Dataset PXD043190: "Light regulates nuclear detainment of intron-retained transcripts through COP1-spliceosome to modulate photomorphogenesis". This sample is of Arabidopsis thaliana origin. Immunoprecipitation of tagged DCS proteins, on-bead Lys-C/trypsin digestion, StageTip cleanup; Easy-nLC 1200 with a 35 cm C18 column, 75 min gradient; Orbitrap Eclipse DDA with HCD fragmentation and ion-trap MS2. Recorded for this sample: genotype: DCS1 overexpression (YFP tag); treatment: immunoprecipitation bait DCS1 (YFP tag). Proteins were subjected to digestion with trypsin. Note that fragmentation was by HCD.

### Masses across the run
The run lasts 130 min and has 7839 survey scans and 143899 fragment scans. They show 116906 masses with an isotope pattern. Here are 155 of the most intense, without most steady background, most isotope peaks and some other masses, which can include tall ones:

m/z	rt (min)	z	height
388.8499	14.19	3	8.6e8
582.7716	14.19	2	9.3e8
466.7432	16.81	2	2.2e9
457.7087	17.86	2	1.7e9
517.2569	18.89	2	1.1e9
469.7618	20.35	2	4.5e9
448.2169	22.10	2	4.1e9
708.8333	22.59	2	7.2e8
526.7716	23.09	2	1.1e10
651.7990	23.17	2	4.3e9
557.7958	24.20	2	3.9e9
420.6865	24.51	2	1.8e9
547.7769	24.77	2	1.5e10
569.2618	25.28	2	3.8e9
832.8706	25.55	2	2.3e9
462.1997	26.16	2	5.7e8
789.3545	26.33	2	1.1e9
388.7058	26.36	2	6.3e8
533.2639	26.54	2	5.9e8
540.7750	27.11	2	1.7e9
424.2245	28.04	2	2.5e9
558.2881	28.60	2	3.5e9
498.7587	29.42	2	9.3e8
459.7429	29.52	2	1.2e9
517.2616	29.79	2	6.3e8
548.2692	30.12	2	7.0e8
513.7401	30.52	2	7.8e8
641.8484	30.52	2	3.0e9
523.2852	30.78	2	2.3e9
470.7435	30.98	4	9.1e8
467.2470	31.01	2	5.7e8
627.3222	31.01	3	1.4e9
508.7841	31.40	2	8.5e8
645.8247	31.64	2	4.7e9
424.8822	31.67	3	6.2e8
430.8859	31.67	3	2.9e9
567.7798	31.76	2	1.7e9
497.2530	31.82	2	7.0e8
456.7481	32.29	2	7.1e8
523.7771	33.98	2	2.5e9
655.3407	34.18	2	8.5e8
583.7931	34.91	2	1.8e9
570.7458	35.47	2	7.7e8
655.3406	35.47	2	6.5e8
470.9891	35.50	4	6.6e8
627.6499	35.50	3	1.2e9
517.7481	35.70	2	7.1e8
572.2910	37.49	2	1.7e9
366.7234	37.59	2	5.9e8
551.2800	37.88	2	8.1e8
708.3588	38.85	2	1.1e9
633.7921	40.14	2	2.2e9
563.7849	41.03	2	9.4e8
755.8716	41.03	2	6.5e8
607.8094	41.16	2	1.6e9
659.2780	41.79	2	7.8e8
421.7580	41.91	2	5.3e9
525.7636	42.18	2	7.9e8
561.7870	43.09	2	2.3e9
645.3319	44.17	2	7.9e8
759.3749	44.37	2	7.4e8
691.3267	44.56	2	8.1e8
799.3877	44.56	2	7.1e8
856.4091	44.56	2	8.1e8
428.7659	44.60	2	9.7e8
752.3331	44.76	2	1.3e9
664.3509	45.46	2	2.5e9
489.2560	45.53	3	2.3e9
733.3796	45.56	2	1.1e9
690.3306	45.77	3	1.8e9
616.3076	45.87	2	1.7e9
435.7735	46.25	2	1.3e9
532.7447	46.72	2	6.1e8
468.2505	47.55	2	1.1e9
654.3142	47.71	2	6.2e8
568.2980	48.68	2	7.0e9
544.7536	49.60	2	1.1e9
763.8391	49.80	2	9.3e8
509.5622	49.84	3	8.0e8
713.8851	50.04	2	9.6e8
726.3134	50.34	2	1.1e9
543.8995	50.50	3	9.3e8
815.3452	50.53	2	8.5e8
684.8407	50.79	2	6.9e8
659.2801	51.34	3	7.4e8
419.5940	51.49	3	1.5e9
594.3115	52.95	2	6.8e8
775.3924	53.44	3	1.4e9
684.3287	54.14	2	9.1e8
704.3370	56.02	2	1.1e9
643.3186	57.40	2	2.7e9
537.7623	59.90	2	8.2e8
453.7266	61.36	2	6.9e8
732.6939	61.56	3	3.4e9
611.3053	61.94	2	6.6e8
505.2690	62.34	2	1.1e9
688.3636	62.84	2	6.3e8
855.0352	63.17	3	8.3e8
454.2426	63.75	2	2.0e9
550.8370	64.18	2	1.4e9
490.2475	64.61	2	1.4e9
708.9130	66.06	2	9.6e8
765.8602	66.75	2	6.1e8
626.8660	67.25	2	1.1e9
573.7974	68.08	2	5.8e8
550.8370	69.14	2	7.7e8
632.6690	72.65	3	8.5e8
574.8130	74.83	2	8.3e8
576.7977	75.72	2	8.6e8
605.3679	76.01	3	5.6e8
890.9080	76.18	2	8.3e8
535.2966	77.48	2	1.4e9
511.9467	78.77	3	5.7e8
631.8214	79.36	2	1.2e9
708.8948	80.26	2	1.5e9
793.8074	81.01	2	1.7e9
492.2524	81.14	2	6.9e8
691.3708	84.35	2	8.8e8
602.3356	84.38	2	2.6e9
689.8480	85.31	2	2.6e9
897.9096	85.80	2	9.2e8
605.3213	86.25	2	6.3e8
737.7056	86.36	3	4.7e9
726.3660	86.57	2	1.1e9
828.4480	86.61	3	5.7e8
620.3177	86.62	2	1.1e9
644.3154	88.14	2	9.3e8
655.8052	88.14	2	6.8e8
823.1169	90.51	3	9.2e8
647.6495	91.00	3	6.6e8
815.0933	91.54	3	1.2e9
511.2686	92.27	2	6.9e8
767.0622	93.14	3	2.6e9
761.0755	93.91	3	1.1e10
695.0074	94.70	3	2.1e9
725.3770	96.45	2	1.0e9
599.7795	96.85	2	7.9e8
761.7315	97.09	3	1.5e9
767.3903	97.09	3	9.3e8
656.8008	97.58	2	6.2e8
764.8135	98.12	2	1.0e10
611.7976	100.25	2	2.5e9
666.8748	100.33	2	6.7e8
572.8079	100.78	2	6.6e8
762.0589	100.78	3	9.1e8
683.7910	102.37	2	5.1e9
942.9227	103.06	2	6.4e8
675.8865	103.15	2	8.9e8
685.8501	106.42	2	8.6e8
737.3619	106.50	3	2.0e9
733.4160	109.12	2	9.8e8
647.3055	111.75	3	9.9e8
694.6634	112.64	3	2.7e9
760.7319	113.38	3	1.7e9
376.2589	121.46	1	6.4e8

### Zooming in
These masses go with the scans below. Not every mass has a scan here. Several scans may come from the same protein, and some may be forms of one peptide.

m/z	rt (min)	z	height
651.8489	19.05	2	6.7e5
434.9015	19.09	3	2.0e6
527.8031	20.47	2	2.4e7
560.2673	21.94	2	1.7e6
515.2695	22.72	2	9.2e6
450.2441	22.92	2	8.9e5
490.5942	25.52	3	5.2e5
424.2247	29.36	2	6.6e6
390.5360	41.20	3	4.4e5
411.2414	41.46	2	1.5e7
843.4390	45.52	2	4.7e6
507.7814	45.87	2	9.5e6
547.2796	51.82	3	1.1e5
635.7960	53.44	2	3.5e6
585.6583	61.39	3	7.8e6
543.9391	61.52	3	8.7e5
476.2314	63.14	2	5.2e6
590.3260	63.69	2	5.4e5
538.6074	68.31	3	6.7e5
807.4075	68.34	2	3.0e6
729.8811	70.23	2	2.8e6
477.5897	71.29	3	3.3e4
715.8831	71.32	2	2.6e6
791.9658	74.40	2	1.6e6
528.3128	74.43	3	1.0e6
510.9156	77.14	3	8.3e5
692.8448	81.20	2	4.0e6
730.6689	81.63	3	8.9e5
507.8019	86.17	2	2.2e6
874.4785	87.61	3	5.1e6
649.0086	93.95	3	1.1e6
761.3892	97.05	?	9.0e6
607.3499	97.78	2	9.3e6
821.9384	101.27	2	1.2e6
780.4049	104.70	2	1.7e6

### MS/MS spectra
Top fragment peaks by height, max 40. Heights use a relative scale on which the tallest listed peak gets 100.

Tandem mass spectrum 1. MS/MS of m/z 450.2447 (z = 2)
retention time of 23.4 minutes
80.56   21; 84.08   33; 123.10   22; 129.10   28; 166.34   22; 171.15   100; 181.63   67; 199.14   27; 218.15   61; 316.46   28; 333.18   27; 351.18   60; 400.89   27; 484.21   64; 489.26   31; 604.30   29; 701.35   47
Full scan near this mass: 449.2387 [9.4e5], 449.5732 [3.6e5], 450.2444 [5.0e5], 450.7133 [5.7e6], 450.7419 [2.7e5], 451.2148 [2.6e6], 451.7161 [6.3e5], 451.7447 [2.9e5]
Peak annotations:
m/z 218.15: y2
m/z 333.18: y3
m/z 489.26: y5
m/z 604.30: y6
m/z 701.35: y7
m/z 351.18: y7++
m/z 199.14: b2
m/z 129.10: y1-H2O
m/z 171.15: a2
m/z 484.21: int. PDGVN(deam)
m/z 84.08: imm. K-NH3
Interpretation: VVPDGVN(deam)AK
Estimated confidence: very strong
Source protein: Large ribosomal subunit protein uL16z (RPL10A, Q93VT9)

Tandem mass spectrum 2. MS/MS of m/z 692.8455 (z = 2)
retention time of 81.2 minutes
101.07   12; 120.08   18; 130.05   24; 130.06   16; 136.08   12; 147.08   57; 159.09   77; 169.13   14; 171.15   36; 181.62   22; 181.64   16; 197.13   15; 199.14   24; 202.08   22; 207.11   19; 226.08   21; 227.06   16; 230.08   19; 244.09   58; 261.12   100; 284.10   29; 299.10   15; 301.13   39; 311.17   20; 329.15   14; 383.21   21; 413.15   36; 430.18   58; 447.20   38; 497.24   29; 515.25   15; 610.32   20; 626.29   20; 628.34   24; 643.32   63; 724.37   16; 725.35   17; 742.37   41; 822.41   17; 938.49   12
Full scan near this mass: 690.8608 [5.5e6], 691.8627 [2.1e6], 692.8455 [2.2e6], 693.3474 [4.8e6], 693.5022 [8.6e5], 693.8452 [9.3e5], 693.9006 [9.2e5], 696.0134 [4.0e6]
Peak annotations:
m/z 147.08: y1
m/z 261.12: y2
m/z 447.20: y3
m/z 643.32: y5
m/z 199.14: b2
m/z 515.25: b5
m/z 628.34: b6
m/z 742.37: b7
m/z 938.49: b9
m/z 130.05: y1-NH3
m/z 244.09: y2-NH3
m/z 430.18: y3-NH3
m/z 626.29: y5-NH3
m/z 610.32: b6-H2O
m/z 725.35: b7-NH3
m/z 822.41: b8-NH3
m/z 171.15: a2
m/z 169.13: int. PV-CO
m/z 197.13: int. PV
m/z 202.08: int. ND-CO
m/z 230.08: int. ND
m/z 301.13: int. WN
m/z 311.17: int. NPV
m/z 329.15: int. VND
m/z 383.21: int. PVW
m/z 101.07: imm. Q
m/z 159.09: imm. W
Interpretation: VVNDSLNPVWNQ
Estimated confidence: very strong
Source protein: Synaptotagmin-5 (SYT5, Q8L706)

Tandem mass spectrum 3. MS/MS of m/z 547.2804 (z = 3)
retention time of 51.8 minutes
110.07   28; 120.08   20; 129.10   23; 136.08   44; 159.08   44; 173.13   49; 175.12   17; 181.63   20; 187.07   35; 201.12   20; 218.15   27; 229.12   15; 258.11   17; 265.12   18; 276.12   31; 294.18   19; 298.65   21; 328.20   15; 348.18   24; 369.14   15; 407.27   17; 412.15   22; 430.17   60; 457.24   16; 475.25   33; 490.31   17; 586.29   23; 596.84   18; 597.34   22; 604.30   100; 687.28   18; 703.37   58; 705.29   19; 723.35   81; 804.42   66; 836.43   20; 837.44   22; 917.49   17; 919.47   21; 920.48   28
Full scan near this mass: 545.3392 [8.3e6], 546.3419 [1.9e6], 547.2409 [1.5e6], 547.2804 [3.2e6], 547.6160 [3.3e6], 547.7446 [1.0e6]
Peak annotations:
m/z 218.15: y2
m/z 475.25: y4
m/z 604.30: y5
m/z 703.37: y6
m/z 804.42: y7
m/z 917.49: y8
m/z 430.17: b3
m/z 723.35: b6
m/z 836.43: b7
m/z 129.10: y1-H2O
m/z 201.12: y2-NH3
m/z 328.20: y3-H2O
m/z 457.24: y4-H2O
m/z 586.29: y5-H2O
m/z 596.84: y11-H2O++
m/z 597.34: y11-NH3++
m/z 919.47: b8-H2O
m/z 265.12: a2
m/z 229.12: int. VE
m/z 258.11: int. EQ
m/z 294.18: int. PPV
m/z 407.27: int. PPVL
m/z 110.07: imm. H
m/z 136.08: imm. Y
Interpretation: YEHPPVLTVEEQAK
Estimated confidence: very strong
Source protein: hypothetical protein (AT9943_LOCUS3190, A0A7G2DVQ6)

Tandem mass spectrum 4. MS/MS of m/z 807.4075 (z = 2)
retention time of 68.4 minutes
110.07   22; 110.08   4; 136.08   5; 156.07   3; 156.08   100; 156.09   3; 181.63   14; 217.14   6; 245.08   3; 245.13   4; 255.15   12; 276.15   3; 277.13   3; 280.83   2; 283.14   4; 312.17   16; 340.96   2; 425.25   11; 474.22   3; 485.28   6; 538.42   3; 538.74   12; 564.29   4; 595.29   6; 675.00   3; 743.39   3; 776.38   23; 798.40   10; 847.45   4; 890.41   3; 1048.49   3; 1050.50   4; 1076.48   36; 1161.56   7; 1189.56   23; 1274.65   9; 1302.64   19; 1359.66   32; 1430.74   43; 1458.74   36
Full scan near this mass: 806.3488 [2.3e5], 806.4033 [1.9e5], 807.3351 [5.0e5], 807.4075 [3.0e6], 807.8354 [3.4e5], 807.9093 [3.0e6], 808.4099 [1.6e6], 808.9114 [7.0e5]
Peak annotations:
m/z 156.08: y1
m/z 255.15: y2
m/z 312.17: y3
m/z 425.25: y4
m/z 1050.50: y10
m/z 245.13: b2
m/z 564.29: b4
m/z 776.38: b6
m/z 890.41: b7
m/z 474.22: b8++
m/z 1076.48: b9
m/z 538.74: b9++
m/z 1189.56: b10
m/z 595.29: b10++
m/z 1302.64: b11
m/z 1359.66: b12
m/z 1458.74: b13
m/z 217.14: a2
m/z 1048.49: a9
m/z 1274.65: a11
m/z 1430.74: a13
m/z 798.40: precursor-H2O++
m/z 110.07: imm. H
m/z 136.08: imm. Y
Interpretation: MIYRPDNGEILGVH
Estimated confidence: very strong
Source protein: Dihydrolipoyl dehydrogenase 2, chloroplastic (LPD2, F4JLP5) (or a close relative)

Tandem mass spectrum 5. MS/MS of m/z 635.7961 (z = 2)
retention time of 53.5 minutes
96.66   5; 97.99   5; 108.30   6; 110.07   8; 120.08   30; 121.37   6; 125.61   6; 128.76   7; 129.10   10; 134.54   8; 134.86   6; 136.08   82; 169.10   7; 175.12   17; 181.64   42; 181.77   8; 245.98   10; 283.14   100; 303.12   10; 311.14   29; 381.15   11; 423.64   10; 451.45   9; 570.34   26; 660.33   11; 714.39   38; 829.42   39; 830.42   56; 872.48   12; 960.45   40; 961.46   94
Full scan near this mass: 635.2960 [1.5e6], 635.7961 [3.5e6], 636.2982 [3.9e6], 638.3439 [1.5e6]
Peak annotations:
m/z 175.12: y1
m/z 570.34: y5
m/z 714.39: y7
m/z 829.42: y8
m/z 960.45: y9
m/z 311.14: b2
m/z 283.14: a2
m/z 120.08: imm. F
m/z 136.08: imm. Y
Interpretation: YFMDGSPQAVR
Estimated confidence: very strong
Source protein: Protein TPLATE (TPLATE, F4J8D3)

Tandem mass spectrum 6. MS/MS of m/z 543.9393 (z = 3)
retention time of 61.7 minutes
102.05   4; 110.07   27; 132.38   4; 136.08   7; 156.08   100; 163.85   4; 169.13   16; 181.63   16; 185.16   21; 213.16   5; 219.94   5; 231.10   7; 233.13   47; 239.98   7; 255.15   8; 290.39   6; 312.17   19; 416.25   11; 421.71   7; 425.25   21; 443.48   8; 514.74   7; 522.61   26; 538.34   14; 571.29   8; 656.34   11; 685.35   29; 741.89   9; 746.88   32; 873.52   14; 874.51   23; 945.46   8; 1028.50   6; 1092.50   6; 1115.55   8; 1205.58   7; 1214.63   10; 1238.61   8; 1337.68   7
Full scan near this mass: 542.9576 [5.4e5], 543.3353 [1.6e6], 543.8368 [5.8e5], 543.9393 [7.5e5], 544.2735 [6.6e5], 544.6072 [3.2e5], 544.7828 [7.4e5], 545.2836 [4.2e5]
Compared with scan 4, this peptide measures about 16.00 Da heavier. Shared peaks include scan 4's y1, y2, y3 and y4.
Peak annotations:
m/z 156.08: y1
m/z 255.15: y2
m/z 312.17: y3
m/z 425.25: y4
m/z 538.34: y5
m/z 685.35: y12++
m/z 741.89: y13++
m/z 233.13: a2
m/z 522.61: precursor-CH4SO+++
m/z 102.05: imm. E
m/z 110.07: imm. H
m/z 136.08: imm. Y
Interpretation: M(ox)IYRPDNGEILGVH
Estimated confidence: very strong
Source protein: Dihydrolipoyl dehydrogenase 2, chloroplastic (LPD2, F4JLP5) (or a close relative)

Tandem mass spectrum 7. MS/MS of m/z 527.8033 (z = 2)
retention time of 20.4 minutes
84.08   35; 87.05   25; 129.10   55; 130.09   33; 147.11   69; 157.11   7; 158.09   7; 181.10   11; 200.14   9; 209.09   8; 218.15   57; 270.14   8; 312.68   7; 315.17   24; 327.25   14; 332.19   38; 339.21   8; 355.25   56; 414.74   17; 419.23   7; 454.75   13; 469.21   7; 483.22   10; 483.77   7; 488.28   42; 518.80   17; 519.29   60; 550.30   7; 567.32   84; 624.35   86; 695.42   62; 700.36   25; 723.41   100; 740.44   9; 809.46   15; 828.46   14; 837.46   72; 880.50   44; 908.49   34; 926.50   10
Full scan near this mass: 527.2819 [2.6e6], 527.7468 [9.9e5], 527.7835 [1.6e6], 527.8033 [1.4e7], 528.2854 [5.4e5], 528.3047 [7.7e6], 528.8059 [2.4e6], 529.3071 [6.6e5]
Peak annotations:
m/z 147.11: y1
m/z 218.15: y2
m/z 332.19: y3
m/z 488.28: y5
m/z 700.36: y7
m/z 355.25: b3
m/z 567.32: b5
m/z 624.35: b6
m/z 312.68: b6++
m/z 723.41: b7
m/z 837.46: b8
m/z 419.23: b8++
m/z 908.49: b9
m/z 454.75: b9++
m/z 129.10: y1-H2O
m/z 130.09: y1-NH3
m/z 200.14: y2-H2O
m/z 315.17: y3-NH3
m/z 550.30: b5-NH3
m/z 327.25: a3
m/z 695.42: a7
m/z 809.46: a8
m/z 880.50: a9
m/z 518.80: precursor-H2O++
m/z 519.29: precursor-NH3++
m/z 483.22: int. PDGVN
m/z 84.08: imm. K-NH3
m/z 87.05: imm. N
Interpretation: RVVPDGVNAK
Estimated confidence: very strong
Source protein: Large ribosomal subunit protein uL16z (RPL10A, Q93VT9)

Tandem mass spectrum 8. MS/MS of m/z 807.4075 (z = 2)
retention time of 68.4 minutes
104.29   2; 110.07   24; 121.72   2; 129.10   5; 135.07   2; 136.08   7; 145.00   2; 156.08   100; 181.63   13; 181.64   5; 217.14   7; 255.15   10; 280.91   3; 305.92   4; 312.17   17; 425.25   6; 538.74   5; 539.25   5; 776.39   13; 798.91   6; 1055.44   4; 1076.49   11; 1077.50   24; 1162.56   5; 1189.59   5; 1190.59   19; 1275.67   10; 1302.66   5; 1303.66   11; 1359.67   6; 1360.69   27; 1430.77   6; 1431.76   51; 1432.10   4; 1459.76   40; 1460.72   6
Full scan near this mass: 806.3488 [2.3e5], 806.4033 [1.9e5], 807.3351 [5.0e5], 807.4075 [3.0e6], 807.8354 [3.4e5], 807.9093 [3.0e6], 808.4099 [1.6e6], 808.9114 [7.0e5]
Same precursor as scan 4 and at about the same time. Recurring here: that scan's b9, b9++, b11, b12, y1, y2, y3 and y4.
Peak annotations:
m/z 156.08: y1
m/z 255.15: y2
m/z 312.17: y3
m/z 425.25: y4
m/z 776.39: b6
m/z 1076.49: b9
m/z 538.74: b9++
m/z 1302.66: b11
m/z 1359.67: b12
m/z 1189.59: y11-NH3
m/z 217.14: a2
m/z 798.91: precursor-NH3++
m/z 110.07: imm. H
m/z 136.08: imm. Y
Interpretation: MIYRPDNGEILGVH
Estimated confidence: strong
Source protein: Dihydrolipoyl dehydrogenase 2, chloroplastic (LPD2, F4JLP5) (or a close relative)

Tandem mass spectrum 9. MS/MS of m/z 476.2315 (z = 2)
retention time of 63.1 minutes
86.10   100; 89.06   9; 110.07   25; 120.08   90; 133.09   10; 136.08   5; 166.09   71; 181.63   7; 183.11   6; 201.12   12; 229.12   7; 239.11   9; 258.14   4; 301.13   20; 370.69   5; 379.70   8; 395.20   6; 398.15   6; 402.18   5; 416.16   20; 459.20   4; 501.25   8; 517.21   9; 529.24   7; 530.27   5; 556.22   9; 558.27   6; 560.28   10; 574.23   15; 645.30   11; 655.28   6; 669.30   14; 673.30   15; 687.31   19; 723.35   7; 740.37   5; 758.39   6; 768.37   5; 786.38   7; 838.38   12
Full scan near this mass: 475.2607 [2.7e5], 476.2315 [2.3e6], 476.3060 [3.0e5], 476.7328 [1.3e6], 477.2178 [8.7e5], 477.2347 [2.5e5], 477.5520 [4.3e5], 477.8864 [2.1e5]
Peak annotations:
m/z 166.09: y1
m/z 560.28: y5
m/z 723.35: y6
m/z 838.38: y7
m/z 229.12: b2
m/z 529.24: b4
m/z 687.31: b6
m/z 786.38: b7
m/z 669.30: b6-H2O
m/z 768.37: b7-H2O
m/z 201.12: a2
m/z 501.25: a4
m/z 758.39: a7
m/z 239.11: int. HT
m/z 258.14: int. TGV
m/z 301.13: int. YH
m/z 395.20: int. HTGV
m/z 402.18: int. YHT
m/z 416.16: int. DYH
m/z 459.20: int. YHTG
m/z 517.21: int. DYHT
m/z 86.10: imm. L/I
m/z 110.07: imm. H
m/z 120.08: imm. F
m/z 136.08: imm. Y
Interpretation: IDYHTGVF
Estimated confidence: very strong
Source protein: Dihydrolipoyl dehydrogenase 2, chloroplastic (LPD2, F4JLP5) (or a close relative)

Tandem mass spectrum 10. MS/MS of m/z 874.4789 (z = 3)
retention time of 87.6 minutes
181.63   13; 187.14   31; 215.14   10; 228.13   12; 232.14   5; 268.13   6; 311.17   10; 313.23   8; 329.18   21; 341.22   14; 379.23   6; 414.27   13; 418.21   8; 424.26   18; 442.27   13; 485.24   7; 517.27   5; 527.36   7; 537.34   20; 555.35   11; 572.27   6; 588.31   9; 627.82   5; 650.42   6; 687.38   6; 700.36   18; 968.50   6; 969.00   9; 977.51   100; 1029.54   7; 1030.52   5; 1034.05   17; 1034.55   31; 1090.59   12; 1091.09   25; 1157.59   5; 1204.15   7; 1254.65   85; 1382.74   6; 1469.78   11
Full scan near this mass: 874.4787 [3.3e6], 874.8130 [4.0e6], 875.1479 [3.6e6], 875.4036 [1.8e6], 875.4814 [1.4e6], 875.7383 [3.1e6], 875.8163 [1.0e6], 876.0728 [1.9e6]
Peak annotations:
m/z 232.14: y2
m/z 418.21: y4
m/z 517.27: y5
m/z 588.31: y6
m/z 687.38: y7
m/z 1029.54: y11
m/z 1157.59: y12
m/z 1254.65: y13
m/z 627.82: y13++
m/z 1382.74: y14
m/z 1469.78: y15
m/z 977.51: y20++
m/z 1034.05: y21++
m/z 1090.59: y22++
m/z 1204.15: y25++
m/z 215.14: b2
m/z 329.18: b4
m/z 442.27: b5
m/z 555.35: b6
m/z 968.50: y20-H2O++
m/z 969.00: y20-NH3++
m/z 311.17: b4-H2O
m/z 424.26: b5-H2O
m/z 537.34: b6-H2O
m/z 650.42: b7-H2O
m/z 187.14: a2
m/z 414.27: a5
m/z 527.36: a6
m/z 228.13: int. LGG
m/z 341.22: int. LGGI
m/z 485.24: int. PSTAQ
m/z 572.27: int. PSTAQS
m/z 1034.55: y21++ 13C
m/z 1091.09: y22++ 13C
Interpretation: TLGGILLPSTAQSKPQGGEVVAVGEGR
Estimated confidence: very strong
Source protein: 20 kDa chaperonin, chloroplastic (CPN20, O65282)

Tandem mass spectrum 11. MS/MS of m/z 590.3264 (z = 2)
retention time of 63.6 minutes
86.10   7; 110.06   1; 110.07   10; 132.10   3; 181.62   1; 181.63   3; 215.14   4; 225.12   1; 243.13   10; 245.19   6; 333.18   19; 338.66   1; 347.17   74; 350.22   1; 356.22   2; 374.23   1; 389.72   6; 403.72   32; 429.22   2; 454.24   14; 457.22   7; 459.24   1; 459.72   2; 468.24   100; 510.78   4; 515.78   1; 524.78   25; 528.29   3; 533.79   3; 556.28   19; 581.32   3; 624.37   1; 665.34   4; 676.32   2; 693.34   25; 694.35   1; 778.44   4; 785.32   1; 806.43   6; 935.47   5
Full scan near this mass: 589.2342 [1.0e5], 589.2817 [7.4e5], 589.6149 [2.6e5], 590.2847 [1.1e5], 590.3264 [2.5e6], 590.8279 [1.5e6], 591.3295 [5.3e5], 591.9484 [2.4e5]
Peak annotations:
m/z 132.10: y1
m/z 245.19: y2
m/z 374.23: y3
m/z 624.37: y5
m/z 457.22: b4
m/z 556.28: b5
m/z 693.34: b6
m/z 347.17: b6++
m/z 806.43: b7
m/z 403.72: b7++
m/z 935.47: b8
m/z 468.24: b8++
m/z 524.78: b9++
m/z 356.22: y3-H2O
m/z 676.32: b6-NH3
m/z 338.66: b6-NH3++
m/z 459.24: b8-H2O++
m/z 459.72: b8-NH3++
m/z 515.78: b9-H2O++
m/z 429.22: a4
m/z 528.29: a5
m/z 581.32: precursor-H2O++
m/z 215.14: int. LE-CO
m/z 225.12: int. LE-H2O
m/z 243.13: int. LE
m/z 350.22: int. VHL
m/z 86.10: imm. L/I
m/z 110.07: imm. H
Interpretation: NRGEVHLELL
Estimated confidence: very strong
Source protein: Synaptotagmin-5 (SYT5, Q8L706)

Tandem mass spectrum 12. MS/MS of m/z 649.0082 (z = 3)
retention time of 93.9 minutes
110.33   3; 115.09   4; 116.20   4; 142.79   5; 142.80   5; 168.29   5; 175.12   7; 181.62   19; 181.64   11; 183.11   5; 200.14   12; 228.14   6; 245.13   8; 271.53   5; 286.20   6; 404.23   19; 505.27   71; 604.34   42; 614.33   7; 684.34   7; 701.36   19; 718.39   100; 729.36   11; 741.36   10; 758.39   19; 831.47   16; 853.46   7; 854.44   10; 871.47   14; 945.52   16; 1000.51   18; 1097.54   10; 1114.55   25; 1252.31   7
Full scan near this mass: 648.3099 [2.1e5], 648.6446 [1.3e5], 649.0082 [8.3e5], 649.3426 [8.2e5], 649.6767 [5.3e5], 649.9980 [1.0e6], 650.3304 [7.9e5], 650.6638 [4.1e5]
Peak annotations:
m/z 175.12: y1
m/z 404.23: y3
m/z 505.27: y4
m/z 604.34: y5
m/z 718.39: y6
m/z 831.47: y7
m/z 945.52: y8
m/z 701.36: b7
m/z 758.39: b8
m/z 871.47: b9
m/z 1000.51: b10
m/z 1114.55: b11
m/z 614.33: y11-NH3++
m/z 684.34: b7-NH3
m/z 741.36: b8-NH3
m/z 853.46: b9-H2O
m/z 854.44: b9-NH3
m/z 1097.54: b11-NH3
m/z 200.14: int. NI-CO
m/z 228.14: int. NI
m/z 245.13: int. PF
Interpretation: APFTNGLGLENINVTTQR
Estimated confidence: very strong
Source protein: Dihydrolipoyl dehydrogenase 2, chloroplastic (LPD2, F4JLP5)

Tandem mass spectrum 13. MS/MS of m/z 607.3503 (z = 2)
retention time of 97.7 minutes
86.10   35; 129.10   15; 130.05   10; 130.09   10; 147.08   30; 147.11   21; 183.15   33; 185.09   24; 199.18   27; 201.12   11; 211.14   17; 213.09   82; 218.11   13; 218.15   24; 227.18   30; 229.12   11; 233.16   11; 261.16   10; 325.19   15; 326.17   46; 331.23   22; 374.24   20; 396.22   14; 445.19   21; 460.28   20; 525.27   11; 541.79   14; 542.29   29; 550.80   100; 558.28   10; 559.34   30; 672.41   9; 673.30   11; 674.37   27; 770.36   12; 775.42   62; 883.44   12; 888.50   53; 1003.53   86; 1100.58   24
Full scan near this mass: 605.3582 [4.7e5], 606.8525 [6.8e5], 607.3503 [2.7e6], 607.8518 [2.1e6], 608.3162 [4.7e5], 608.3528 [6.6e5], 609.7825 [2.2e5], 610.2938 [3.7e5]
Peak annotations:
m/z 147.08: y1
m/z 218.11: y2
m/z 542.29: y5
m/z 227.18: b2
m/z 374.24: b3
m/z 672.41: b6
m/z 130.05: y1-NH3
m/z 525.27: y5-NH3
m/z 199.18: a2
m/z 325.19: int. PIN
m/z 396.22: int. IGQP
m/z 86.10: imm. L/I
Interpretation: IIFIGQPINAQ
Estimated confidence: very strong
Source protein: ATP-dependent Clp protease proteolytic subunit 6, chloroplastic (CLPP6, Q9SAA2)

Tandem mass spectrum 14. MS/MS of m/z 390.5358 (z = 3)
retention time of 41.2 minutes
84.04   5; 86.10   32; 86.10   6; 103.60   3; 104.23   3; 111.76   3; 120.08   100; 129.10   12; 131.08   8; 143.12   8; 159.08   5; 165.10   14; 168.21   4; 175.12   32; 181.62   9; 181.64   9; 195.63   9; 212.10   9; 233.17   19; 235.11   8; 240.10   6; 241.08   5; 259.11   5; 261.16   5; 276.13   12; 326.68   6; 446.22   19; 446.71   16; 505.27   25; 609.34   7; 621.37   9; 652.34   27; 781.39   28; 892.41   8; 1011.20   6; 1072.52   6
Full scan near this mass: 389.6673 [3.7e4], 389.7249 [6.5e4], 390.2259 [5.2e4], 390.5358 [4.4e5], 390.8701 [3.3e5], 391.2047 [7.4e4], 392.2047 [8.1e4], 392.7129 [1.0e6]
Peak annotations:
m/z 175.12: y1
m/z 195.63: y3++
m/z 505.27: y4
m/z 652.34: y5
m/z 326.68: y5++
m/z 781.39: y6
m/z 261.16: b2
m/z 892.41: y7-NH3
m/z 446.22: y7-H2O++
m/z 446.71: y7-NH3++
m/z 233.17: a2
m/z 276.13: int. FQ
m/z 84.04: imm. E-H2O
m/z 86.10: imm. L/I
m/z 120.08: imm. F
Interpretation: LFQEFDSKR
Estimated confidence: very strong
Source protein: Protein TPLATE (TPLATE, F4J8D3)

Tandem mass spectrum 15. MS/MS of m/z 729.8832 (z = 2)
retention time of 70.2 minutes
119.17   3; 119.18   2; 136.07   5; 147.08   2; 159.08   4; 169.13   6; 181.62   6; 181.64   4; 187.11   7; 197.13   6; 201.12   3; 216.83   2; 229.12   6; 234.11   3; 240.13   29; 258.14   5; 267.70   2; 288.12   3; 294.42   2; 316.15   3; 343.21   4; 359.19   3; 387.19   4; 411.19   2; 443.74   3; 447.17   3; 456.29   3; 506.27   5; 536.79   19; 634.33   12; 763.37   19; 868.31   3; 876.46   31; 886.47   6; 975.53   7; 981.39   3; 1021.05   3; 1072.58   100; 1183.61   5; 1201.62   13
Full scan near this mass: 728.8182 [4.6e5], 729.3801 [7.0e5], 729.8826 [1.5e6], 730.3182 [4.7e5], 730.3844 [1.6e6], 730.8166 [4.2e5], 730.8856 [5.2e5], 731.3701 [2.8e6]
Peak annotations:
m/z 187.11: y2
m/z 343.21: y3
m/z 506.27: y4
m/z 634.33: y5
m/z 763.37: y6
m/z 876.46: y7
m/z 975.53: y8
m/z 1072.58: y9
m/z 536.79: y9++
m/z 1201.62: y10
m/z 159.08: b2
m/z 258.14: b3
m/z 387.19: b4
m/z 1183.61: y10-H2O
m/z 240.13: b3-H2O
m/z 359.19: a4
m/z 169.13: int. PV-CO
m/z 197.13: int. PV
m/z 201.12: int. VE-CO
m/z 229.12: int. VE
m/z 316.15: int. SVE
m/z 136.07: imm. Y
Interpretation: ASVEPVLEQYRPA
Estimated confidence: very strong
Source protein: Synaptotagmin-5 (SYT5, Q8L706)

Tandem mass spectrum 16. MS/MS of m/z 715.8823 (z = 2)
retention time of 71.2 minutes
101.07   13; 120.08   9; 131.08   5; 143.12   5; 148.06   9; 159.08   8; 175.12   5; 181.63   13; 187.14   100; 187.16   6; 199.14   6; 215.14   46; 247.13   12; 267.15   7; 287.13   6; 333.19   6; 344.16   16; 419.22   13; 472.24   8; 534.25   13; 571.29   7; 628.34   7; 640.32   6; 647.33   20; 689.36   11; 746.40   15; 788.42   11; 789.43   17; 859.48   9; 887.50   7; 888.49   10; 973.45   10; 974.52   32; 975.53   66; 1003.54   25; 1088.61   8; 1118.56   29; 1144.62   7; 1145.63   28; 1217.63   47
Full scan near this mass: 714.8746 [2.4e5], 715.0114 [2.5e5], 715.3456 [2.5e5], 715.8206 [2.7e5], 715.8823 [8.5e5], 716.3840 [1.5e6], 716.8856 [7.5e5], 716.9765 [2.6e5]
Peak annotations:
m/z 175.12: y1
m/z 333.19: y3
m/z 689.36: y6
m/z 788.42: y7
m/z 887.50: y8
m/z 974.52: y9
m/z 1144.62: y11
m/z 159.08: b2
m/z 287.13: b3
m/z 344.16: b4
m/z 628.34: y12-NH3++
m/z 131.08: a2
m/z 101.07: imm. Q
Interpretation: SAQGISVVEQVTGR
Estimated confidence: very strong
Source protein: Dihydrolipoyl dehydrogenase 2, chloroplastic (LPD2, F4JLP5)

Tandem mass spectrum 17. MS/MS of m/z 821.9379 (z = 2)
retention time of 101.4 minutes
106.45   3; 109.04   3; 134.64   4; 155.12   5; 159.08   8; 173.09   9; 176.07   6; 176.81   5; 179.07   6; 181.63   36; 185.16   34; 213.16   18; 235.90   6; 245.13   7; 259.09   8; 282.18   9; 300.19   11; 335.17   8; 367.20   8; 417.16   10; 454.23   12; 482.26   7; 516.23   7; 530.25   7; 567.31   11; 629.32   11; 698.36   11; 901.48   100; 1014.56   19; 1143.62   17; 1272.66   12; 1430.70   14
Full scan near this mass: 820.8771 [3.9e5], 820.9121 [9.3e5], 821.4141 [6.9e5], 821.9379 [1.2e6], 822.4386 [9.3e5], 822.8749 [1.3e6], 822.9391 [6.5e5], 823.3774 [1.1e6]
Peak annotations:
m/z 335.17: y3
m/z 901.48: y8
m/z 1014.56: y9
m/z 1143.62: y10
m/z 1272.66: y11
m/z 1430.70: y13
m/z 213.16: b2
m/z 300.19: b3
m/z 629.32: b6
m/z 282.18: b3-H2O
m/z 482.26: b5-H2O
m/z 185.16: a2
m/z 159.08: int. SA
m/z 417.16: int. SAEE
m/z 454.23: int. PIQD
m/z 567.31: int. PIQDL
m/z 698.36: int. PIQDLM
Interpretation: VISAEEIPIQDLMGK
Estimated confidence: very strong
Source protein: Synaptotagmin-5 (SYT5, Q8L706)

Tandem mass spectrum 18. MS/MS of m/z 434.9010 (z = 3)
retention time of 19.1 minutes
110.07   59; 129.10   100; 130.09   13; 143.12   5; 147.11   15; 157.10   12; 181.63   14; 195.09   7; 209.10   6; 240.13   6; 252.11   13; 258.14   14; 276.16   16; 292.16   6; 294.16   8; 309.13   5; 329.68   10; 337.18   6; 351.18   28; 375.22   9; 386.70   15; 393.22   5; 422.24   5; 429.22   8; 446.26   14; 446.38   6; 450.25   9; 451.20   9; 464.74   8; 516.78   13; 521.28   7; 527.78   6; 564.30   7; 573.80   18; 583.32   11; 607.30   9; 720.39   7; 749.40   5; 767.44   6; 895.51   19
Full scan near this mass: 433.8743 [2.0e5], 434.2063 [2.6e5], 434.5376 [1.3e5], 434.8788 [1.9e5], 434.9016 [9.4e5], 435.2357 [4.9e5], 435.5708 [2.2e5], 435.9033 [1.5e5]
Peak annotations:
m/z 147.11: y1
m/z 276.16: y2
m/z 375.22: y3
m/z 446.26: y4
m/z 583.32: y5
m/z 292.16: y5++
m/z 767.44: y7
m/z 895.51: y9
m/z 516.78: y10++
m/z 573.80: y12++
m/z 157.10: b2
m/z 607.30: b8
m/z 720.39: b9
m/z 429.22: b10++
m/z 464.74: b11++
m/z 130.09: y1-NH3
m/z 258.14: y2-H2O
m/z 129.10: a2
m/z 195.09: int. GH
m/z 209.10: int. HA
m/z 252.11: int. GGH
m/z 309.13: int. GGHG
m/z 351.18: int. VGGH
m/z 393.22: int. AALH
m/z 110.07: imm. H
Interpretation: GVGGHGAALHAVEK
Estimated confidence: very strong
Source protein: Dihydrolipoyl dehydrogenase 2, chloroplastic (LPD2, F4JLP5) (or a close relative)

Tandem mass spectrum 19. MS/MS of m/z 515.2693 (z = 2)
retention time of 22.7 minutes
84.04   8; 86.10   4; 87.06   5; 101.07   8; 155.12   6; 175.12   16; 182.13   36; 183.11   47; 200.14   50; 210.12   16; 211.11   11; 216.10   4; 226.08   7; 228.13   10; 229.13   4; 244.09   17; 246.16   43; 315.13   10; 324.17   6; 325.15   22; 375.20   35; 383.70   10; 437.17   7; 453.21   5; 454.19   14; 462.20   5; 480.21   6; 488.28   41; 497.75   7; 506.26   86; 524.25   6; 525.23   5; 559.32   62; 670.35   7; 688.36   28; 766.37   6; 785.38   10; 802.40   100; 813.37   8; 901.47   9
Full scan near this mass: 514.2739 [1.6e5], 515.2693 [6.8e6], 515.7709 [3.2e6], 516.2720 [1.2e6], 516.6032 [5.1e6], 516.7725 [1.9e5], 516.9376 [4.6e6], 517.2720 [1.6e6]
Peak annotations:
m/z 175.12: y1
m/z 246.16: y2
m/z 375.20: y3
m/z 488.28: y4
m/z 559.32: y5
m/z 688.36: y6
m/z 802.40: y7
m/z 901.47: y8
m/z 228.13: b2
m/z 229.13: y2-NH3
m/z 670.35: y6-H2O
m/z 785.38: y7-NH3
m/z 210.12: b2-H2O
m/z 211.11: b2-NH3
m/z 324.17: b3-H2O
m/z 325.15: b3-NH3
m/z 453.21: b4-H2O
m/z 454.19: b4-NH3
m/z 524.25: b5-H2O
m/z 525.23: b5-NH3
m/z 766.37: b7-H2O
m/z 101.07: a1
m/z 200.14: a2
m/z 506.26: precursor-H2O++
m/z 216.10: int. NE-CO
m/z 226.08: int. NE-H2O
m/z 244.09: int. NE
m/z 315.13: int. NEA
m/z 84.04: imm. E-H2O
m/z 86.10: imm. L/I
m/z 87.06: imm. N
Interpretation: QVNEAIEAR
Estimated confidence: very strong
Source protein: ATP-dependent Clp protease proteolytic subunit 6, chloroplastic (CLPP6, Q9SAA2)

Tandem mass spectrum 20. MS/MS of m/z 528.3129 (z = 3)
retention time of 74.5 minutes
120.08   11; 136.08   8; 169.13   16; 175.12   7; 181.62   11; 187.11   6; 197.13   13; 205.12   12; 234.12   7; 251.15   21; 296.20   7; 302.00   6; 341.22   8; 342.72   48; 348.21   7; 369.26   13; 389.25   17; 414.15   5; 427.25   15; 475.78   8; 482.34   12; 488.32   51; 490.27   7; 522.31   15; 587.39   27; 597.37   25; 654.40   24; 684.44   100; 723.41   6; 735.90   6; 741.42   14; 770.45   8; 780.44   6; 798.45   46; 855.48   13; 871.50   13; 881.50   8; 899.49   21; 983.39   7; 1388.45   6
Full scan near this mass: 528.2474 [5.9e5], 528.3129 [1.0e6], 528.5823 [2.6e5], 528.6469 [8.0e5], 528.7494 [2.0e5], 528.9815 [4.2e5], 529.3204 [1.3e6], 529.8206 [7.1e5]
Peak annotations:
m/z 175.12: y1
m/z 389.25: y3
m/z 488.32: y4
m/z 587.39: y5
m/z 684.44: y6
m/z 342.72: y6++
m/z 369.26: b3
m/z 482.34: b4
m/z 597.37: b5
m/z 654.40: b6
m/z 741.42: b7
m/z 798.45: b8
m/z 899.49: b9
m/z 120.08: b2-NH3++
m/z 723.41: b7-H2O
m/z 780.44: b8-H2O
m/z 770.45: a8
m/z 871.50: a9
m/z 522.31: precursor-H2O+++
m/z 169.13: int. PV-CO
m/z 197.13: int. PV
m/z 296.20: int. PVV
Interpretation: RVLLDGSGTPVVTLR
Estimated confidence: very strong
Source protein: Protein LURP-one-related 15 (At5g01750, Q9LZX1)

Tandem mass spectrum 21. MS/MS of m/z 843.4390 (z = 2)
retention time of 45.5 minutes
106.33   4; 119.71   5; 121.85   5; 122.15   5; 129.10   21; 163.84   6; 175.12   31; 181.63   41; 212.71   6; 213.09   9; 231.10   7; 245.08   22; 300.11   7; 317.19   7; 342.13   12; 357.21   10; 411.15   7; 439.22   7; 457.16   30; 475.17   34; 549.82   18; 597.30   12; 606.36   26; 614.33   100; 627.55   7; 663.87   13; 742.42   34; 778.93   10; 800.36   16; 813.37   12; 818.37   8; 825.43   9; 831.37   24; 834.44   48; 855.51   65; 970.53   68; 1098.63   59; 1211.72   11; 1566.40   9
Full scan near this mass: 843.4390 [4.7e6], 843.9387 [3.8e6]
Peak annotations:
m/z 175.12: y1
m/z 614.33: y5
m/z 742.42: y6
m/z 855.51: y7
m/z 970.53: y8
m/z 1098.63: y9
m/z 549.82: y9++
m/z 1211.72: y10
m/z 606.36: y10++
m/z 663.87: y11++
m/z 778.93: y13++
m/z 231.10: b2
m/z 475.17: b4
m/z 831.37: b7
m/z 597.30: y5-NH3
m/z 213.09: b2-H2O
m/z 342.13: b3-H2O
m/z 457.16: b4-H2O
m/z 813.37: b7-H2O
m/z 834.44: precursor-H2O++
m/z 245.08: int. ED
m/z 357.21: int. DIK
Interpretation: ETEDIKDLKPLNDR
Estimated confidence: very strong
Source protein: 20 kDa chaperonin, chloroplastic (CPN20, O65282)

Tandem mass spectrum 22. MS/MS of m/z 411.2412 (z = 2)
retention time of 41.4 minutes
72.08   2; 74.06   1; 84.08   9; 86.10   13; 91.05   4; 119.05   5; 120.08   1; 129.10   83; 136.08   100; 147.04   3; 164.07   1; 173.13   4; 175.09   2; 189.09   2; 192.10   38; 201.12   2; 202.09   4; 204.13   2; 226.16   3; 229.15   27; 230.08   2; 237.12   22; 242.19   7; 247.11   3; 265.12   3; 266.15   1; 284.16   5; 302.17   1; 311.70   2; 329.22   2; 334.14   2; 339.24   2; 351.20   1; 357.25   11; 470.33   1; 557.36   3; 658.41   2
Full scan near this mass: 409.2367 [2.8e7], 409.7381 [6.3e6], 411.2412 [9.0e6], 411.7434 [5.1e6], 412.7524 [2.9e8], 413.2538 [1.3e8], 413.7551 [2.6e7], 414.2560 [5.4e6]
Peak annotations:
m/z 229.15: y2
m/z 357.25: y3
m/z 470.33: y4
m/z 557.36: y5
m/z 658.41: y6
m/z 265.12: b2
m/z 339.24: y3-H2O
m/z 247.11: b2-H2O
m/z 334.14: b3-H2O
m/z 237.12: a2
m/z 173.13: int. SI-CO
m/z 189.09: int. TS
m/z 201.12: int. SI
m/z 226.16: int. KP
m/z 242.19: int. IK
m/z 284.16: int. TSI-H2O
m/z 302.17: int. TSI
m/z 329.22: int. SIK
m/z 74.06: imm. T
m/z 84.08: imm. K-NH3
m/z 86.10: imm. L/I
m/z 136.08: imm. Y
Interpretation: YTSIKPL
Estimated confidence: very strong
Source protein: 20 kDa chaperonin, chloroplastic (CPN20, O65282)

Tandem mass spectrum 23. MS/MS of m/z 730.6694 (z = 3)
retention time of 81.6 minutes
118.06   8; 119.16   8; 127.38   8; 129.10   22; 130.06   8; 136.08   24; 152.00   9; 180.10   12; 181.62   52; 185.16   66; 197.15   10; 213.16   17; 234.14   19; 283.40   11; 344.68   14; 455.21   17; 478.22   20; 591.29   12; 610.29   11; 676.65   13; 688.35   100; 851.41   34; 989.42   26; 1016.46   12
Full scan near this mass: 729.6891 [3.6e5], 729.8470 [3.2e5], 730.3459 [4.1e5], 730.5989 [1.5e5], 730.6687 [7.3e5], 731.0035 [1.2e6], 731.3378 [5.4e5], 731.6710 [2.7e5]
Peak annotations:
m/z 234.14: y2
m/z 478.22: y4
m/z 591.29: y5
m/z 688.35: y6
m/z 344.68: y6++
m/z 851.41: y7
m/z 989.42: y15++
m/z 213.16: b2
m/z 129.10: y1-H2O
m/z 185.16: a2
m/z 455.21: int. PLDE
m/z 136.08: imm. Y
Interpretation: VIM(ox)EEEYKDWYPLDESK
Estimated confidence: strong
Source protein: Synaptotagmin-5 (SYT5, Q8L706)

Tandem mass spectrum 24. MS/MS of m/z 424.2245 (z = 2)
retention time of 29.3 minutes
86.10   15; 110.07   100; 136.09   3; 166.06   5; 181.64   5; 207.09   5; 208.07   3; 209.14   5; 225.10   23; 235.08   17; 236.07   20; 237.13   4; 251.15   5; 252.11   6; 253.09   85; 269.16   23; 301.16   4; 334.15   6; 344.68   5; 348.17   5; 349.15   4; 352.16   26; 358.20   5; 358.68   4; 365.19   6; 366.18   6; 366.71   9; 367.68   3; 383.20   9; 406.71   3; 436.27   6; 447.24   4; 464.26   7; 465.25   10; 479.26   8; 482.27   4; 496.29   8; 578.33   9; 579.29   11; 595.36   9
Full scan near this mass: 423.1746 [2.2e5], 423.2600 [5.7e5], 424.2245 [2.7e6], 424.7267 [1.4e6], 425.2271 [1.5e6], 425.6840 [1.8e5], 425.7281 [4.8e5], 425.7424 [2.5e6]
Peak annotations:
m/z 269.16: y2
m/z 383.20: y3
m/z 496.29: y4
m/z 595.36: y5
m/z 366.71: y6++
m/z 253.09: b2
m/z 352.16: b3
m/z 465.25: b4
m/z 579.29: b5
m/z 358.68: b6++
m/z 251.15: y2-H2O
m/z 365.19: y3-H2O
m/z 366.18: y3-NH3
m/z 479.26: y4-NH3
m/z 578.33: y5-NH3
m/z 358.20: y6-NH3++
m/z 235.08: b2-H2O
m/z 334.15: b3-H2O
m/z 447.24: b4-H2O
m/z 225.10: a2
m/z 209.14: int. HV-CO
m/z 237.13: int. HV
m/z 252.11: int. NH
m/z 464.26: int. HVLN
m/z 86.10: imm. L/I
m/z 110.07: imm. H
Interpretation: DHVLNHL
Estimated confidence: very strong
Source protein: Dihydrolipoyl dehydrogenase 2, chloroplastic (LPD2, F4JLP5) (or a close relative)

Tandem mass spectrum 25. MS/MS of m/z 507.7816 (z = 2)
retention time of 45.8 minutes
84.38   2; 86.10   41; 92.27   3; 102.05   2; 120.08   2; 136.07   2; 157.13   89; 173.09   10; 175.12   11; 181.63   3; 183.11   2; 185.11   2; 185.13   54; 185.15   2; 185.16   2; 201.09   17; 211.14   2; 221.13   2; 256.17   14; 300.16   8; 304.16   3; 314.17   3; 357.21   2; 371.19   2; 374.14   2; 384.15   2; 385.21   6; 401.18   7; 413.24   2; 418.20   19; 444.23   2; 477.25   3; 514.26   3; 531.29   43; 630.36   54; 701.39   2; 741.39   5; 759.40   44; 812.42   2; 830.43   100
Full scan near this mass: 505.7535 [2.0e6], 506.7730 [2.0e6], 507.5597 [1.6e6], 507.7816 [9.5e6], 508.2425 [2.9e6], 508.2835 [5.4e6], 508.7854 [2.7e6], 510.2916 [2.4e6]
Peak annotations:
m/z 175.12: y1
m/z 304.16: y2
m/z 418.20: y3
m/z 531.29: y4
m/z 630.36: y5
m/z 759.40: y6
m/z 830.43: y7
m/z 185.13: b2
m/z 256.17: b3
m/z 385.21: b4
m/z 401.18: y3-NH3
m/z 514.26: y4-NH3
m/z 741.39: y6-H2O
m/z 812.42: y7-H2O
m/z 157.13: a2
m/z 357.21: a4
m/z 173.09: int. AE-CO
m/z 201.09: int. AE
m/z 300.16: int. AEV
m/z 314.17: int. LAE
m/z 413.24: int. LAEV
m/z 86.10: imm. L/I
m/z 102.05: imm. E
Interpretation: ALAEVINER
Estimated confidence: very strong
Source protein: Uncharacterized protein At4g13200, chloroplastic (At4g13200, Q8LDV3)

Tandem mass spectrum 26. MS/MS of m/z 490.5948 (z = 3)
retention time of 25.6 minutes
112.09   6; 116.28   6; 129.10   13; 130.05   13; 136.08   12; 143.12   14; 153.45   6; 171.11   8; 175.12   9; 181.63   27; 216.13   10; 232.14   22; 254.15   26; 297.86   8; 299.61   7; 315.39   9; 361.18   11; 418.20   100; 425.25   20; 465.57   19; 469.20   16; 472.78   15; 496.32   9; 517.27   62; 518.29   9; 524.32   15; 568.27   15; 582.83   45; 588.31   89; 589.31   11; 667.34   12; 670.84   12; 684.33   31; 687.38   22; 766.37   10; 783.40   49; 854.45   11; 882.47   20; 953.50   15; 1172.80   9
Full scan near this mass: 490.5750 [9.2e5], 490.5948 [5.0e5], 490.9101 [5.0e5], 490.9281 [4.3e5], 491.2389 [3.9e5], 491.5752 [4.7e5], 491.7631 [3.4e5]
Relative to scan 10, the neutral mass is about 1151.65 Da lighter. The peaks in common include scan 10's y2, y4, y5, y6 and y7.
Peak annotations:
m/z 175.12: y1
m/z 232.14: y2
m/z 361.18: y3
m/z 418.20: y4
m/z 517.27: y5
m/z 588.31: y6
m/z 687.38: y7
m/z 216.13: b2
m/z 684.33: b7
m/z 783.40: b8
m/z 882.47: b9
m/z 953.50: b10
m/z 766.37: b8-NH3
m/z 143.12: int. VA-CO
m/z 171.11: int. VA
m/z 469.20: int. PQGGE
m/z 568.27: int. PQGGEV
m/z 112.09: imm. R-NH3
Interpretation: SKPQGGEVVAVGEGR
Estimated confidence: very strong
Source protein: 20 kDa chaperonin, chloroplastic (CPN20, O65282)

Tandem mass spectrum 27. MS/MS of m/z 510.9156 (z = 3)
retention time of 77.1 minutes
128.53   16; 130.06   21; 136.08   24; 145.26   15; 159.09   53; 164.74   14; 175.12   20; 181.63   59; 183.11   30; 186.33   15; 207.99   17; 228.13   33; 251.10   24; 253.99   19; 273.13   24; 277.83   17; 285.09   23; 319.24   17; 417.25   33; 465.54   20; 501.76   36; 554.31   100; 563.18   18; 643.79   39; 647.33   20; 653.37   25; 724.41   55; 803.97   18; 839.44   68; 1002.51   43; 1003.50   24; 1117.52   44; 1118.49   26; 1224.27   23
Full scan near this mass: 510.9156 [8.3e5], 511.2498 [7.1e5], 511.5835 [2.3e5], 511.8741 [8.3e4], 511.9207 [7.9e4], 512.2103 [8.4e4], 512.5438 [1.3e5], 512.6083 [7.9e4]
Peak annotations:
m/z 175.12: y1
m/z 417.25: y3
m/z 554.31: y4
m/z 653.37: y5
m/z 724.41: y6
m/z 839.44: y7
m/z 1002.51: y8
m/z 501.76: y8++
m/z 1117.52: y9
m/z 228.13: b2
m/z 643.79: y10-NH3++
m/z 136.08: imm. Y
m/z 159.09: imm. W
Interpretation: LNWDYDAVHIER
Estimated confidence: very strong
Source protein: O-fucosyltransferase family protein (AN1_LOCUS7477, A0A654ERU4)

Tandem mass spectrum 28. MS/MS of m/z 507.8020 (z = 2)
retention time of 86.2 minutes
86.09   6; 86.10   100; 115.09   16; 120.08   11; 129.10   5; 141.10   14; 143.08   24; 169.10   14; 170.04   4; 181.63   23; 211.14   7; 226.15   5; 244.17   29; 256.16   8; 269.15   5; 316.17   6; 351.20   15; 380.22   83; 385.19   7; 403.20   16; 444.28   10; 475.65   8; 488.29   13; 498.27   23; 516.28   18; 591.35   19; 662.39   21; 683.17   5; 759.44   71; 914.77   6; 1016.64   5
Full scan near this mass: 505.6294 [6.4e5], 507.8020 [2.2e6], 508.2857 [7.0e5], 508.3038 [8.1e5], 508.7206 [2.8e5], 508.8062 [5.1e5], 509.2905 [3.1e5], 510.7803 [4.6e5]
Peak annotations:
m/z 244.17: y2
m/z 444.28: y4
m/z 591.35: y5
m/z 662.39: y6
m/z 759.44: y7
m/z 380.22: y7++
m/z 143.08: b2
m/z 256.16: b3
m/z 129.10: y1-H2O
m/z 226.15: y2-H2O
m/z 115.09: a2
m/z 141.10: int. PA-CO
m/z 169.10: int. PA
m/z 211.14: int. LP
m/z 316.17: int. PAF
m/z 403.20: int. PAFS
m/z 516.28: int. PAFSL
m/z 86.10: imm. L/I
m/z 120.08: imm. F
Interpretation: AALPAFSLPK
Estimated confidence: very strong
Source protein: Protein TPLATE (TPLATE, F4J8D3)

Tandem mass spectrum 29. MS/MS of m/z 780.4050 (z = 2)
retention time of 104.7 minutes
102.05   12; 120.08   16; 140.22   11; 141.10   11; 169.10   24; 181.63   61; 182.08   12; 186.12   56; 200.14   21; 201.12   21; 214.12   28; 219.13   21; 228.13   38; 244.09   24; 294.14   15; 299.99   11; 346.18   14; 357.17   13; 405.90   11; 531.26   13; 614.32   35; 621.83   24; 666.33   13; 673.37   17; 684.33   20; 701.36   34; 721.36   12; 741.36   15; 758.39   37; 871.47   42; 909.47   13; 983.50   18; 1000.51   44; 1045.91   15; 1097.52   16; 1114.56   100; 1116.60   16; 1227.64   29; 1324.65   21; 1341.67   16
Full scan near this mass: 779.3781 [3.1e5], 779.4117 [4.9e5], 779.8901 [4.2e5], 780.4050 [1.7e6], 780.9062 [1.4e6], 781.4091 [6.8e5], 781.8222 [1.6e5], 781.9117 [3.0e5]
Against scan 12, the neutral mass is about 385.21 Da lighter. Recurring here: that scan's b7, b8, b9, b10 and b11. Shifted by that mass: scan 12's y5 to 219.13 (y2 here).
Peak annotations:
m/z 219.13: y2
m/z 169.10: b2
m/z 531.26: b5
m/z 701.36: b7
m/z 758.39: b8
m/z 871.47: b9
m/z 1000.51: b10
m/z 1114.56: b11
m/z 1227.64: b12
m/z 102.05: y1-H2O
m/z 201.12: y2-H2O
m/z 684.33: b7-NH3
m/z 741.36: b8-NH3
m/z 1324.65: b13-NH3
m/z 141.10: a2
m/z 673.37: a7
m/z 186.12: int. NV-CO
m/z 200.14: int. NI-CO
m/z 214.12: int. NV
m/z 228.13: int. NI
m/z 244.09: int. EN
m/z 346.18: int. PFT
m/z 120.08: imm. F
Interpretation: APFTNGLGLENINVT
Estimated confidence: very strong
Source protein: Dihydrolipoyl dehydrogenase 2, chloroplastic (LPD2, F4JLP5)

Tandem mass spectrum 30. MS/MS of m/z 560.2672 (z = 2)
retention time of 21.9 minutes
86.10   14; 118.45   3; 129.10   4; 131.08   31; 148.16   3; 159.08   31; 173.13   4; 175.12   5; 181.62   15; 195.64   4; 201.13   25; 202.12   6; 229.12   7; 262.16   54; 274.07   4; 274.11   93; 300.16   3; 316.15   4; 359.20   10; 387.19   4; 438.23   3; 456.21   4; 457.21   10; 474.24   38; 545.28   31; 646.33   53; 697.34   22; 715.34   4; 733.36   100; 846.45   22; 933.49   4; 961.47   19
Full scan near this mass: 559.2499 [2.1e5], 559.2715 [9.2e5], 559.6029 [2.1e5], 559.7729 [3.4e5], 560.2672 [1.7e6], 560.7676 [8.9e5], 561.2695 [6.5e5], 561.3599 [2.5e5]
Peak annotations:
m/z 175.12: y1
m/z 262.16: y2
m/z 474.24: y4
m/z 545.28: y5
m/z 646.33: y6
m/z 733.36: y7
m/z 846.45: y8
m/z 961.47: y9
m/z 159.08: b2
m/z 274.11: b3
m/z 387.19: b4
m/z 457.21: y4-NH3
m/z 715.34: y7-H2O
m/z 456.21: b5-H2O
m/z 131.08: a2
m/z 359.20: a4
m/z 173.13: int. LS-CO
m/z 201.13: int. LS
m/z 229.12: int. DL
m/z 316.15: int. DLS
m/z 86.10: imm. L/I
Interpretation: SADLSTAPDSR
Estimated confidence: very strong
Source protein: DnaJ homolog subfamily C GRV2 (GRV2, F4IVL6)

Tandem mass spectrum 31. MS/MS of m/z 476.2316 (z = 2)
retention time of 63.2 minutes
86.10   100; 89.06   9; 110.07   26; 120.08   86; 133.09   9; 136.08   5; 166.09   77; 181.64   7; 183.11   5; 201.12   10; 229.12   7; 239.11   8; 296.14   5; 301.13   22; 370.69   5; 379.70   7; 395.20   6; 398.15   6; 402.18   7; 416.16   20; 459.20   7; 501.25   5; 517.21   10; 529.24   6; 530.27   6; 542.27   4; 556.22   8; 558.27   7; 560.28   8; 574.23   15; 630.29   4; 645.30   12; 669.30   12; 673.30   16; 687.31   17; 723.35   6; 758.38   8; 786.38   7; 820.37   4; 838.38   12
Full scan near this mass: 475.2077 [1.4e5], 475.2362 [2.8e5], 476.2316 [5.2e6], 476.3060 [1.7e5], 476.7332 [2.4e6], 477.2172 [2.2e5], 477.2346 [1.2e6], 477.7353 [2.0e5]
Same precursor as scan 9 and at about the same time. The peaks in common include that scan's b2, b4, b6, b7, y1, y5, y6 and y7.
Peak annotations:
m/z 166.09: y1
m/z 560.28: y5
m/z 723.35: y6
m/z 838.38: y7
m/z 229.12: b2
m/z 529.24: b4
m/z 630.29: b5
m/z 687.31: b6
m/z 786.38: b7
m/z 542.27: y5-H2O
m/z 820.37: y7-H2O
m/z 669.30: b6-H2O
m/z 201.12: a2
m/z 501.25: a4
m/z 758.38: a7
m/z 239.11: int. HT
m/z 296.14: int. HTG
m/z 301.13: int. YH
m/z 395.20: int. HTGV
m/z 402.18: int. YHT
m/z 416.16: int. DYH
m/z 459.20: int. YHTG
m/z 517.21: int. DYHT
m/z 86.10: imm. L/I
m/z 110.07: imm. H
m/z 120.08: imm. F
m/z 136.08: imm. Y
Interpretation: IDYHTGVF
Estimated confidence: very strong
Source protein: Dihydrolipoyl dehydrogenase 2, chloroplastic (LPD2, F4JLP5) (or a close relative)

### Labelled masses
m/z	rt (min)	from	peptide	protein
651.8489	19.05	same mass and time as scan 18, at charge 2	GVGGHGAALHAVEK	LPD2 (or a close relative)
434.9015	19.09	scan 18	GVGGHGAALHAVEK	LPD2 (or a close relative)
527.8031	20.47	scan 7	RVVPDGVNAK	RPL10A
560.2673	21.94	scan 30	SADLSTAPDSR	GRV2
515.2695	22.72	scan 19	QVNEAIEAR	CLPP6
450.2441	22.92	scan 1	VVPDGVN(deam)AK	RPL10A
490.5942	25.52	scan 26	SKPQGGEVVAVGEGR	CPN20
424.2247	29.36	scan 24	DHVLNHL	LPD2 (or a close relative)
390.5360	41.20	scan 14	LFQEFDSKR	TPLATE
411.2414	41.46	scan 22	YTSIKPL	CPN20
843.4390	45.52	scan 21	ETEDIKDLKPLNDR	CPN20
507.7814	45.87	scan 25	ALAEVINER	At4g13200
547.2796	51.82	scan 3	YEHPPVLTVEEQAK	hypothetical protein (A0A7G2DVQ6)
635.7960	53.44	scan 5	YFMDGSPQAVR	TPLATE
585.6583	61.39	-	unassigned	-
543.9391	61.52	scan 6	M(ox)IYRPDNGEILGVH	LPD2 (or a close relative)
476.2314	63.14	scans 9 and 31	IDYHTGVF	LPD2 (or a close relative)
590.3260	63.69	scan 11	NRGEVHLELL	SYT5
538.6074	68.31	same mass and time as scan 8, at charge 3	MIYRPDNGEILGVH	LPD2 (or a close relative)
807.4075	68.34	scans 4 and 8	MIYRPDNGEILGVH	LPD2 (or a close relative)
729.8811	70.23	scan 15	ASVEPVLEQYRPA	SYT5
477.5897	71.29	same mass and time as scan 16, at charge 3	SAQGISVVEQVTGR	LPD2
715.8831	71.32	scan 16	SAQGISVVEQVTGR	LPD2
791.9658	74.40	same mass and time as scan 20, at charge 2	RVLLDGSGTPVVTLR	At5g01750
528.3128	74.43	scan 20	RVLLDGSGTPVVTLR	At5g01750
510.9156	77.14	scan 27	LNWDYDAVHIER	O-fucosyltransferase family protein (A0A654ERU4)
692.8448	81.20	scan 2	VVNDSLNPVWNQ	SYT5
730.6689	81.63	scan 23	VIM(ox)EEEYKDWYPLDESK	SYT5
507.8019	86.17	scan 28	AALPAFSLPK	TPLATE
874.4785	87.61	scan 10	TLGGILLPSTAQSKPQGGEVVAVGEGR	CPN20
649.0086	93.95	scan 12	APFTNGLGLENINVTTQR	LPD2
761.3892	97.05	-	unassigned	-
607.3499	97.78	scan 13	IIFIGQPINAQ	CLPP6
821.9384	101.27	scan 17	VISAEEIPIQDLMGK	SYT5
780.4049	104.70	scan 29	APFTNGLGLENINVT	LPD2

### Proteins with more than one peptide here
- Scans 1 and 7: 2 peptides of Large ribosomal subunit protein uL16z (RPL10A, Q93VT9). These scans cover residues 189-198 of its 220 residues.
- Scans 2, 11, 15, 17 and 23: 5 peptides of Synaptotagmin-5 (SYT5, Q8L706). These scans cover residues 95-107, 378-387, 441-455, 475-486 and 525-541 of its 560 residues.
- Scans 4, 6, 8, 9, 12, 16, 18, 24, 29 and 31: 7 peptides of Dihydrolipoyl dehydrogenase 2, chloroplastic (LPD2, F4JLP5). These scans cover residues 93-106, 308-315, 356-373, 412-432 and 490-503 of its 567 residues. 4 of the peptides could also come from a close relative.
- Scans 5, 14 and 28: 3 peptides of Protein TPLATE (TPLATE, F4J8D3). These scans cover residues 102-111, 191-199 and 822-832 of its 1176 residues.
- Scans 10, 21, 22 and 26: 4 peptides of 20 kDa chaperonin, chloroplastic (CPN20, O65282). These scans cover residues 59-65, 80-106 and 153-166 of its 253 residues.
- Scans 13 and 19: 2 peptides of ATP-dependent Clp protease proteolytic subunit 6, chloroplastic (CLPP6, Q9SAA2). These scans cover residues 106-116 and 216-224 of its 271 residues.